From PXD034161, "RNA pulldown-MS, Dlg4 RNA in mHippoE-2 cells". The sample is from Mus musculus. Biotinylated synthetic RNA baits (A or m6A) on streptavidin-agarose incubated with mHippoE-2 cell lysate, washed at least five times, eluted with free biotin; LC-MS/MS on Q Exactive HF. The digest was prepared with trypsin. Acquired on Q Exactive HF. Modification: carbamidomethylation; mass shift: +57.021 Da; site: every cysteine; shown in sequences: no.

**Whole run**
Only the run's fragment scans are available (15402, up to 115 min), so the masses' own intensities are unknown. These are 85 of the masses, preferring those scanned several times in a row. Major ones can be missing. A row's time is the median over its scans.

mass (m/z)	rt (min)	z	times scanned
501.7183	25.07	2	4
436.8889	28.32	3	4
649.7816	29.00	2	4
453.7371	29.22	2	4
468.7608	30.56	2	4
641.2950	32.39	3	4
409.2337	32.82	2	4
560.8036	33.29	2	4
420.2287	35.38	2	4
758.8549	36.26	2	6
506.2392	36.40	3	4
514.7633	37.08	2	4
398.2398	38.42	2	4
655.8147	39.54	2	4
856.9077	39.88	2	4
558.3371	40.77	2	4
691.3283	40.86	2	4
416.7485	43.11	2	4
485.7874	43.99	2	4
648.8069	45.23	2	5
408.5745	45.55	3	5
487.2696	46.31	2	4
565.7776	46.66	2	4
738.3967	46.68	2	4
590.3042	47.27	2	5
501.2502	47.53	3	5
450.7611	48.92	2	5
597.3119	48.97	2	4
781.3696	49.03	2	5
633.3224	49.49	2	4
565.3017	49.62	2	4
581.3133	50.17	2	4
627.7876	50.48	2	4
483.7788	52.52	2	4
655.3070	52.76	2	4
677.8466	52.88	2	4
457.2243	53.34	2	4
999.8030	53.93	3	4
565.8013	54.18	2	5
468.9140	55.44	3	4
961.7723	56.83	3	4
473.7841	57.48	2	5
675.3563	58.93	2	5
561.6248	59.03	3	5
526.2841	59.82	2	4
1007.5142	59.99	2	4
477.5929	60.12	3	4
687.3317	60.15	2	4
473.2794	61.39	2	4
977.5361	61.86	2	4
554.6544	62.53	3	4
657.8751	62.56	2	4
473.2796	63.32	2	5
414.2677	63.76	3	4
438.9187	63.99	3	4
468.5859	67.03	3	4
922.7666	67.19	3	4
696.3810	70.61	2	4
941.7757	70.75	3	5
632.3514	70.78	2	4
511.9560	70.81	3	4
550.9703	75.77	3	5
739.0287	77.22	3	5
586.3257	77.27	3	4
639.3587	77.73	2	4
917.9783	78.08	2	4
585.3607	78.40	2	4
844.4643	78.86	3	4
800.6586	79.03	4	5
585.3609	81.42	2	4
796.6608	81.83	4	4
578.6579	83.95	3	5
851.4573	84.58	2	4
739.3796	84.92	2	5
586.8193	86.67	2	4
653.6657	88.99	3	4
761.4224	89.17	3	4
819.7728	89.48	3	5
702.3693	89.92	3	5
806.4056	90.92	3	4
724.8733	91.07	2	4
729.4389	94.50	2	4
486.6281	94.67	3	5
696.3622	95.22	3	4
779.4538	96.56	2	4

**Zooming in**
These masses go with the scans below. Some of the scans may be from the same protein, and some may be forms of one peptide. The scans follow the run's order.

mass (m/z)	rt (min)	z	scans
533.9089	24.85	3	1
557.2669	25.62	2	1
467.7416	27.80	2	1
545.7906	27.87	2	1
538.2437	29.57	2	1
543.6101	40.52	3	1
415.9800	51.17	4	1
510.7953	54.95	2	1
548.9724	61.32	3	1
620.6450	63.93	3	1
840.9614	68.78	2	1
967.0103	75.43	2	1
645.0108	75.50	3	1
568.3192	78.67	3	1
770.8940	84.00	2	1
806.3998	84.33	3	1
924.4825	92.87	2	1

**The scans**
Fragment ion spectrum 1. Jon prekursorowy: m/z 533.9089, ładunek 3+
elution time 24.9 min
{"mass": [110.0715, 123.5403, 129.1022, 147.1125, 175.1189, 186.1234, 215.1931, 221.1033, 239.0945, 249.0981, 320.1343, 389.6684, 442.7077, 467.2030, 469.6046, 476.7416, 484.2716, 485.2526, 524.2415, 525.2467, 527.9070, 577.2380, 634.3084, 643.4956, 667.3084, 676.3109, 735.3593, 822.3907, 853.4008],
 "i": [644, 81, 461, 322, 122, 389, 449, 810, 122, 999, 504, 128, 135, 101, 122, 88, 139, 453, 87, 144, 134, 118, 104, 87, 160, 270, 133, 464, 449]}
Assigned peaks:
y1 +K	147.1125
y6	634.3084
y7 +T	735.3593
y8 +S	822.3907
y13^2+	676.3109
b2 +(pyro)-QH	249.0981
b3 +A	320.1343
b4 +F	467.2030
b7^2+ +SSH	389.6684
y1-H2O	129.1022
y13-H2O^2+	667.3084
a2	221.1033
parent-H2O^3+	527.9070
immonium H	110.0715
Sequence: (pyro)-QHAFSSHSTGSQSQK
How sure: near certain, 99%

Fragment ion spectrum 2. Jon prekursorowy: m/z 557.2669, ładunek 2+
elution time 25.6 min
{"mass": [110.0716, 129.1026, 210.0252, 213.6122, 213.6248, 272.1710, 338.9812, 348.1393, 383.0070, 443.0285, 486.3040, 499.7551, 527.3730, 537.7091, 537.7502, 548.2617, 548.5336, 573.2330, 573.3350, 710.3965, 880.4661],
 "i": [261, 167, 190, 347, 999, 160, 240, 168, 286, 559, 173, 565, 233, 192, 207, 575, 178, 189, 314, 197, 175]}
Assigned peaks:
y2 +PR	272.1710
y4 +TL	486.3040
y5 +S	573.3350
y6 +H	710.3965
y10^2+	499.7551
parent-H2O^2+	548.2617
immonium H	110.0716
Sequence: DGSSGHSTLPR
How sure: near certain, 99%

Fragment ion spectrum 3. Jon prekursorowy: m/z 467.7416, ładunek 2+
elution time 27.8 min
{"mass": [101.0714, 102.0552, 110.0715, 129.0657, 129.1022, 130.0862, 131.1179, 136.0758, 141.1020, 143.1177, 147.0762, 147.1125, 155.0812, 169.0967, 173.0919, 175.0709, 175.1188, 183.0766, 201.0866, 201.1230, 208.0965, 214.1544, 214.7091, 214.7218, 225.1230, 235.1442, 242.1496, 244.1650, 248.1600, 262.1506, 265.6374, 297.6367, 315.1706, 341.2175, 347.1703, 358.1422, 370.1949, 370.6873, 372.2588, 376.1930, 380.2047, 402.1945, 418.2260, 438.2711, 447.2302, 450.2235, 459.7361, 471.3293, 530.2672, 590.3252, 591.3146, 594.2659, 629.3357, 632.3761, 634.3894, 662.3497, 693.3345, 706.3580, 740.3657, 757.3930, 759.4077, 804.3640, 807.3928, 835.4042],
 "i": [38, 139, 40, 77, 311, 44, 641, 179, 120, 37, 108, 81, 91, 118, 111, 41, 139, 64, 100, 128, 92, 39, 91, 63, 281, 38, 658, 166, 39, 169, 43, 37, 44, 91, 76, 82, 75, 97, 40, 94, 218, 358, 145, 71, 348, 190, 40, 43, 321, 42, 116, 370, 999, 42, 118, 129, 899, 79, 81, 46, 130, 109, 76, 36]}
Assigned peaks:
y1 +R	175.1188
y2 +S	262.1506
y3 +N	376.1930
y4 +A	447.2302
y5 +M(ox)	594.2659
y5^2+	297.6367
y6 +V	693.3345
y6^2+	347.1703
b2 +LQ	242.1496
b3 +V	341.2175
y5-CH4SO	530.2672
y5-CH4SO^2+	265.6374
y6-CH4SO	629.3357
y6-CH4SO^2+	315.1706
y7-CH4SO	757.3930
y7-NH3	804.3640
y7-H2O^2+	402.1945
b2-NH3	225.1230
a2	214.1544
immonium Q	101.0714
Sequence: LQVM(ox)ANSR
How sure: near certain, 99%

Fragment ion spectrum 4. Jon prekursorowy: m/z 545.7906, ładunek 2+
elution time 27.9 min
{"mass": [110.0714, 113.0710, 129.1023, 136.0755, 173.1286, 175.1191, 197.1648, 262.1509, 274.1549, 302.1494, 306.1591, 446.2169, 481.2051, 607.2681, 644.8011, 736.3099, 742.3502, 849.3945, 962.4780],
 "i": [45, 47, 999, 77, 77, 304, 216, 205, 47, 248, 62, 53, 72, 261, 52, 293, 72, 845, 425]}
Assigned peaks:
y1 +R	175.1191
y2 +S	262.1509
y5 +SEE	607.2681
y6 +E	736.3099
y7 +L	849.3945
y8 +L	962.4780
Sequence: KLLESEESR
How sure: near certain, 99%

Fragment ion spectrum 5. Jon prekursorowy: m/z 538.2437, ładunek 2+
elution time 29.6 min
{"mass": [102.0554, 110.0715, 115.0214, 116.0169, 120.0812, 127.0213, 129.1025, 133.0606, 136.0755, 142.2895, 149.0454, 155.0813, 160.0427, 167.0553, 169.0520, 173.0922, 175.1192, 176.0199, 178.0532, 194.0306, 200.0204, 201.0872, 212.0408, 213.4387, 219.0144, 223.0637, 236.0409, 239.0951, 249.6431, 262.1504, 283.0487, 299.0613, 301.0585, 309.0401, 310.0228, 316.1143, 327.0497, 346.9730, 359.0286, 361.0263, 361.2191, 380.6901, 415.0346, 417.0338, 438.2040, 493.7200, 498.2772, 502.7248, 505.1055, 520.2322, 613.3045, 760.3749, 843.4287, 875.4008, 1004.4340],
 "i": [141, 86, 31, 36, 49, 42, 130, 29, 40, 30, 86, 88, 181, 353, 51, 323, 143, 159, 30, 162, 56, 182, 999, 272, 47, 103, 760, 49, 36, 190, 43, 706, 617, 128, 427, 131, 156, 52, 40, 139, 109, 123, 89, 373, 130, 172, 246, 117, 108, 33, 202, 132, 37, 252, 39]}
Assigned peaks:
y1 +R	175.1192
y2 +S	262.1504
y3 +V	361.2191
y4 +H	498.2772
y4^2+	249.6431
y5 +D	613.3045
y6 +F	760.3749
y6^2+	380.6901
y7 +D	875.4008
y7^2+	438.2040
y8 +E	1004.4340
y8^2+	502.7248
b2 +AE	201.0872
b3 +D	316.1143
y8-H2O^2+	493.7200
a2	173.0922
immonium E	102.0554
immonium H	110.0715
immonium F	120.0812
Sequence: AEDFDHVSR
How sure: near certain, 99%

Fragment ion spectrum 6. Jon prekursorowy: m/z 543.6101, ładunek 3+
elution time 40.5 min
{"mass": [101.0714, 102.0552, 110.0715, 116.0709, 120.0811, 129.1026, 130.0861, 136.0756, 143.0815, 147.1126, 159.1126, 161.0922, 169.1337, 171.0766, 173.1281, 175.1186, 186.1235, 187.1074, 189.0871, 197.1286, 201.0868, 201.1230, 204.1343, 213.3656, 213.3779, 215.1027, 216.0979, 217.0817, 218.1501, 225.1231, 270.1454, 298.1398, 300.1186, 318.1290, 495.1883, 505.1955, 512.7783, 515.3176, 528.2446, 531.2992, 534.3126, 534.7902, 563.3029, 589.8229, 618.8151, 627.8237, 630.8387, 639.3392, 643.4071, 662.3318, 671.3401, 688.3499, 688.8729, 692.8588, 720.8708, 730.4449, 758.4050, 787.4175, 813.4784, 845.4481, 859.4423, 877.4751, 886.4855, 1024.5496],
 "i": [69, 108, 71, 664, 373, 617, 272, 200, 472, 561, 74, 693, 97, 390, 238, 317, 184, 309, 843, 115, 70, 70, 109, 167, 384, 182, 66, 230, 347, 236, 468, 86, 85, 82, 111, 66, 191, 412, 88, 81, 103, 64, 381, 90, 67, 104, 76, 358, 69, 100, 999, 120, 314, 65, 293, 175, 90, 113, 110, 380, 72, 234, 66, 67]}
Assigned peaks:
y1 +K	147.1126
y2 +A	218.1501
y5 +PSI	515.3176
y6 +K	643.4071
y7 +S	730.4449
y8 +M(ox)	877.4751
y9 +F	1024.5496
y9^2+	512.7783
y10^2+ +T	563.3029
y11^2+ +E	627.8237
y12^2+ +S	671.3401
y13^2+ +V	720.8708
b2 +ST	189.0871
y1-H2O	129.1026
y1-NH3	130.0861
y2-NH3	201.1230
y8-CH4SO	813.4784
y10-CH4SO^2+	531.2992
y11-H2O^2+	618.8151
y12-CH4SO^2+	639.3392
y12-H2O^2+	662.3318
y13-CH4SO^2+	688.8729
b2-H2O	171.0766
b3-H2O	270.1454
a2	161.0922
internal VS-CO	159.1126
internal VS	187.1074
internal SE	217.0817
internal SET-H2O	300.1186
internal SET	318.1290
immonium E	102.0552
immonium F	120.0811
Sequence: STVSETFM(ox)SKPSIAK
How sure: near certain, 99%

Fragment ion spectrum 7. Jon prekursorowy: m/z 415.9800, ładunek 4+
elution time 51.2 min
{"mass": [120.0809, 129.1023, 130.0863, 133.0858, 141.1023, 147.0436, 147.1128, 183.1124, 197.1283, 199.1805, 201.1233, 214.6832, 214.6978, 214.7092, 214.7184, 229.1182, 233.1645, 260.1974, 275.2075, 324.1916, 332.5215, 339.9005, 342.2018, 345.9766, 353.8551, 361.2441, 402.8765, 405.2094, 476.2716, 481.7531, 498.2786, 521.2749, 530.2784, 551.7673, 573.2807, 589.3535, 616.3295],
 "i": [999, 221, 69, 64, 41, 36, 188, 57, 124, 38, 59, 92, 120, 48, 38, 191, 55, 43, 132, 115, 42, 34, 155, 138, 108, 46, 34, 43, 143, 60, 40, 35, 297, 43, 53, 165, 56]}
Assigned peaks:
y1 +K	147.1128
y2 +K	275.2075
y5 +PED	616.3295
y8^2+ +AM(ox)K	481.7531
y9^2+ +P	530.2784
y9^3+	353.8551
y10^3+ +F	402.8765
b2 +EV	229.1182
b3 +L	342.2018
y1-H2O	129.1023
y1-NH3	130.0863
y9-CH4SO^2+	498.2786
y9-H2O^2+	521.2749
b3-H2O	324.1916
a2	201.1233
immonium F	120.0809
Sequence: EVLLFPAM(ox)KPEDKK
How sure: near certain, 99%

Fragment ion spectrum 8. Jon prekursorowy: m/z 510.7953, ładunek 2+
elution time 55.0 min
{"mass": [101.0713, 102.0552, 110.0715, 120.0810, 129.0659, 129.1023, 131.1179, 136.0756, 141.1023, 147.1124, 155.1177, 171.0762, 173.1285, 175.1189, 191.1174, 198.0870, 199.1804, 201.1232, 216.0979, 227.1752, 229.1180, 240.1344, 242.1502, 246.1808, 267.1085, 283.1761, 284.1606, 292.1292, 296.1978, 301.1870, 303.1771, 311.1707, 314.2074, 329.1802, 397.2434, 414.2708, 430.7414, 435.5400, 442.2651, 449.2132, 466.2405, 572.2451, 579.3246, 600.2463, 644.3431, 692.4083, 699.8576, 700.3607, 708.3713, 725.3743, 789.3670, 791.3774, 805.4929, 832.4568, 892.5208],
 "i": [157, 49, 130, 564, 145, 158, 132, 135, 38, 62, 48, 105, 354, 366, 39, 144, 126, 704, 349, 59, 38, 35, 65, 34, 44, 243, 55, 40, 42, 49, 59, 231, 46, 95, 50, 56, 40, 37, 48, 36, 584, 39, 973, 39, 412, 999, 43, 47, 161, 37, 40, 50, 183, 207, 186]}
Assigned peaks:
y1 +R	175.1189
y2 +Q	303.1771
y3 +Y	466.2405
y4 +L	579.3246
y5 +L	692.4083
y6 +L	805.4929
y7 +S	892.5208
b2 +GA	129.0659
b3 +S	216.0979
b4 +L	329.1802
b5 +L	442.2651
y3-NH3	449.2132
b3-H2O	198.0870
b4-H2O	311.1707
a2	101.0713
a4	301.1870
a5	414.2708
internal SL-CO	173.1285
internal LL-CO	199.1804
internal SL	201.1232
internal LL	227.1752
internal YQ	292.1292
internal SLL-H2O	296.1978
internal SLL	314.2074
immonium Y	136.0756
Sequence: GASLLLYQR
How sure: near certain, 99%

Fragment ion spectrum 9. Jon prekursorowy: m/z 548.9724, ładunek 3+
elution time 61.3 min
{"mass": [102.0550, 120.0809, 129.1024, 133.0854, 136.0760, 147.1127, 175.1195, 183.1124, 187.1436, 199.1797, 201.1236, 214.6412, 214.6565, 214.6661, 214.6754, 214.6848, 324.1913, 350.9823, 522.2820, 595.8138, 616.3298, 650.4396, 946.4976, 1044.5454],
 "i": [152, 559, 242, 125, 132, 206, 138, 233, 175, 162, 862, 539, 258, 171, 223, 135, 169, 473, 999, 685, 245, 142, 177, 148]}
Against scan 7, the neutral mass is about 16.00 Da lighter. Recurring here: that scan's y1 and y5. Shifted by that mass, divided by the ion's charge: scan 7's y9^2+ to 522.2820.
Assigned peaks:
y1 +K	147.1127
y5	616.3298
y8 +AMK	946.4976
y9^2+ +P	522.2820
y10^2+ +F	595.8138
y1-H2O	129.1024
b3-H2O	324.1913
a1	102.0550
a2	201.1236
immonium F	120.0809
Sequence: EVLLFPAMKPEDKK
How sure: very likely, 90%

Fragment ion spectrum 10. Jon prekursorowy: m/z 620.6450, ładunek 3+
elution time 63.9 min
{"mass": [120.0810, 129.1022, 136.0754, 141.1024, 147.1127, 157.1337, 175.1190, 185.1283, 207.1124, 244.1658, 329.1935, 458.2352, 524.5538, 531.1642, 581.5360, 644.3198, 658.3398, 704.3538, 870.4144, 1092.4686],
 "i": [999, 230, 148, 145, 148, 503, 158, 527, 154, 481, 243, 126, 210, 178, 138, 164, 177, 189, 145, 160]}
Assigned peaks:
y1 +K	147.1127
y2 +P	244.1658
y6	658.3398
b2 +AI	185.1283
y1-H2O	129.1022
y8-NH3	870.4144
a2	157.1337
immonium Y	136.0754
Sequence: AIAPPYSLCQTGEDLPK
How sure: very likely, 90%

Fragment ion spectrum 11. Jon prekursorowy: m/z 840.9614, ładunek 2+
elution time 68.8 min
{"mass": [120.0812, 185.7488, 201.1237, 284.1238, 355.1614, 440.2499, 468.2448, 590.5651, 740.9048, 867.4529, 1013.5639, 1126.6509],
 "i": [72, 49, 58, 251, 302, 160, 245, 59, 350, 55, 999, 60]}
Assigned peaks:
y10	1013.5639
y11 +L	1126.6509
y15^2+	740.9048
b2 +LS	201.1237
internal PGE	284.1238
internal PGEA	355.1614
internal PGEAL	468.2448
Sequence: LSPGEALPSVVQGVAEK
How sure: toss-up, 60%
Other candidates: other [toss-up, 40%]

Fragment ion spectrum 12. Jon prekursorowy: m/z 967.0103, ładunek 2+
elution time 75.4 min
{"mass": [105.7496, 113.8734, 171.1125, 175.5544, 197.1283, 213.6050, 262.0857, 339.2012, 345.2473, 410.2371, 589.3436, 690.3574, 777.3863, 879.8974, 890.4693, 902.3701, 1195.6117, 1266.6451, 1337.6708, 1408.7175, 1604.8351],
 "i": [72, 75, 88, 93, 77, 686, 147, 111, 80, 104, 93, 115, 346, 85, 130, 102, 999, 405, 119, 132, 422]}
Assigned peaks:
y5	589.3436
y11	1195.6117
y12 +A	1266.6451
y13 +A	1337.6708
y14 +A	1408.7175
y16 +PV	1604.8351
b2 +AV	171.1125
internal PV	197.1283
internal PVAA	339.2012
internal PVAAA	410.2371
Sequence: AVGTPVAAAPSSSFTPGFLR
How sure: very likely, 90%

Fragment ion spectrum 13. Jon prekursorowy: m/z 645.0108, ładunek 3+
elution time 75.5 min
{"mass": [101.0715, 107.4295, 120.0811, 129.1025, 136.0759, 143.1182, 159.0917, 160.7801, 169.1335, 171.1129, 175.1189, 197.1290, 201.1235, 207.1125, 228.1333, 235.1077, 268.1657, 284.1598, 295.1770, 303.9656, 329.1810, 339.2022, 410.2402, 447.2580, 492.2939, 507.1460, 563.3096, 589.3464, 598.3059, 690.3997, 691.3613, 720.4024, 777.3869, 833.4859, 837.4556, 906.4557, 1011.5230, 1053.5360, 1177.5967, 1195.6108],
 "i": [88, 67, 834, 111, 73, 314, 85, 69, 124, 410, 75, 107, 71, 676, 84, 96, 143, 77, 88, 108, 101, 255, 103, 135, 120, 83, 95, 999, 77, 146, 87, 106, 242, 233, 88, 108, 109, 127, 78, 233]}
The same neutral mass as scan 12, at another charge and at about the same time. Recurring here: that scan's b2, y5 and y11.
Assigned peaks:
y1 +R	175.1189
y4 +GFL	492.2939
y5 +P	589.3464
y5^2+	295.1770
y6 +T	690.3997
y7 +F	837.4556
y9 +SS	1011.5230
y11 +PS	1195.6108
y11^2+	598.3059
b2 +AV	171.1129
b3 +G	228.1333
b4 +T	329.1810
y11-H2O	1177.5967
b9-H2O	720.4024
a2	143.1182
internal PV-CO	169.1335
internal PV	197.1290
internal SF-CO	207.1125
internal SF	235.1077
internal PVA	268.1657
internal PVAA	339.2022
internal PVAAA	410.2402
immonium F	120.0811
Sequence: AVGTPVAAAPSSSFTPGFLR
How sure: near certain, 99%

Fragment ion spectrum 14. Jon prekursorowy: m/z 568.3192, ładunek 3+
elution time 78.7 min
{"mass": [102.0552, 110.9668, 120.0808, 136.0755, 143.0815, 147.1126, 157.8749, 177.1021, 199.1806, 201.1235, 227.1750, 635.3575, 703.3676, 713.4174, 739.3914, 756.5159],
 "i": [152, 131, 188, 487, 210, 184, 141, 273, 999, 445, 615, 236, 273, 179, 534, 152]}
Assigned peaks:
y1 +K	147.1126
y5	635.3575
y12^2+	703.3676
b2 +LL	227.1750
a2	199.1806
internal AA	143.0815
immonium E	102.0552
immonium F	120.0808
Sequence: LLAAEAEELKPLFMK
How sure: very likely, 85%
Other candidates: other [long shot, 15%]

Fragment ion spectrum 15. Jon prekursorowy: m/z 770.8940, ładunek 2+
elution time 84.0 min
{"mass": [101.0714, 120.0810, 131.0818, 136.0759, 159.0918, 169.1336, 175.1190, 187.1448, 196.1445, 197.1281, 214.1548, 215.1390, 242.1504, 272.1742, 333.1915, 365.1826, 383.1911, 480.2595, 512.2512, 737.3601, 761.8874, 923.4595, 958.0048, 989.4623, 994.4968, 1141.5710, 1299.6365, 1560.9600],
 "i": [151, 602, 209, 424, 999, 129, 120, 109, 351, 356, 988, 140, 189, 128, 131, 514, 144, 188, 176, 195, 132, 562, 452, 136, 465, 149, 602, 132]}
Assigned peaks:
y2 +WK	333.1915
y3 +F	480.2595
y5 +EQ	737.3601
y7 +SV	923.4595
y8 +A	994.4968
y9 +F	1141.5710
y11 +GT	1299.6365
b2 +QI	242.1504
b4-NH3	383.1911
a1	101.0714
a2	214.1548
parent-H2O^2+	761.8874
immonium F	120.0810
immonium W	159.0918
Sequence: QIGTFASVEQFWK
How sure: near certain, 99%

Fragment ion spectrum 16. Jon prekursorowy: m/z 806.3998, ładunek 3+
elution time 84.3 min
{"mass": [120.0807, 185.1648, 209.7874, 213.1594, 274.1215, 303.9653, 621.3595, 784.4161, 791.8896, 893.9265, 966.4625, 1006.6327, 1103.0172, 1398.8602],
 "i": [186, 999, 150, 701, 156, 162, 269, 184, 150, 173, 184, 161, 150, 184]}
Assigned peaks:
y5	621.3595
y6 +Y	784.4161
y13^2+	791.8896
y16^2+ +FSN(deam)	966.4625
y18^2+ +LC	1103.0172
b2 +VL	213.1594
a2	185.1648
internal LC	274.1215
immonium F	120.0807
Sequence: VLLCFSN(deam)GNHYDIVYPITYK
How sure: likely, 80%
Other candidates: VLLCFSNGN(deam)HYDIVYPITYK [long shot, 5%]

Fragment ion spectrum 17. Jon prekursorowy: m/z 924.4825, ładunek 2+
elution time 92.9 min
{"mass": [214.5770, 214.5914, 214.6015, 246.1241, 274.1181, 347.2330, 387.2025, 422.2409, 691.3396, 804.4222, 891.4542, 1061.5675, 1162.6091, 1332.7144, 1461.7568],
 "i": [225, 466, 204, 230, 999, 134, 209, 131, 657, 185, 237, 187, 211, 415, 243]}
Assigned peaks:
y3 +FQK	422.2409
y6 +GPD	691.3396
y7 +I	804.4222
y8 +S	891.4542
y10 +GL	1061.5675
y11 +T	1162.6091
y13 +GL	1332.7144
y14 +E	1461.7568
b2 +SW	274.1181
b3 +I	387.2025
a2	246.1241
Sequence: SWIEGLTGLSIGPDFQK
How sure: near certain, 99%

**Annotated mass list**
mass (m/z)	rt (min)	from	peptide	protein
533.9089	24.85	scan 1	(pyro)-QHAFSSHSTGSQSQK	Otud4
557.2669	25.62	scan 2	DGSSGHSTLPR	Tns2
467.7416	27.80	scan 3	LQVM(ox)ANSR	Kars1
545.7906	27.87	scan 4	KLLESEESR	Krt79 (or a close relative), a contaminant
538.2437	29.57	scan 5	AEDFDHVSR	Otud4
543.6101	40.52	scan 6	STVSETFM(ox)SKPSIAK	Srgap2
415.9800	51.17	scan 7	EVLLFPAM(ox)KPEDKK	Kars1
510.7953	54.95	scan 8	GASLLLYQR	Srgap2
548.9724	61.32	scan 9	EVLLFPAMKPEDKK	Kars1
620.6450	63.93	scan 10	AIAPPYSLCQTGEDLPK	Otud4
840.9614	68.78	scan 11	LSPGEALPSVVQGVAEK (uncertain)	Tns2, if the peptide is right
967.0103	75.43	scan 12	AVGTPVAAAPSSSFTPGFLR	Zfp36l2
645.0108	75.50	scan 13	AVGTPVAAAPSSSFTPGFLR	Zfp36l2
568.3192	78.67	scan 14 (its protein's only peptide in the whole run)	LLAAEAEELKPLFMK	Soat1 (rests on one peptide)
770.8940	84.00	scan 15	QIGTFASVEQFWK	Eif4e2
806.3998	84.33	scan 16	VLLCFSN(deam)GNHYDIVYPITYK (uncertain)	Otud4
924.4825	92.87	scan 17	SWIEGLTGLSIGPDFQK	Cnn2

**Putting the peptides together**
- Scans 1, 5, 10 and 16: 4 peptides of OTU domain-containing protein 4 (Otud4, B2RRE7). These scans cover residues 139-158, 388-402, 426-434 and 673-689 of its 1107 residues.
- Scans 3, 7 and 9: 2 peptides of Lysine--tRNA ligase (Kars1, Q99MN1). These scans cover residues 152-159 and 564-577 of its 595 residues.
- Scans 6 and 8: 2 peptides of SLIT-ROBO Rho GTPase-activating protein 2 (Srgap2, Q91Z67). These scans cover residues 424-438 and 752-760 of its 1071 residues.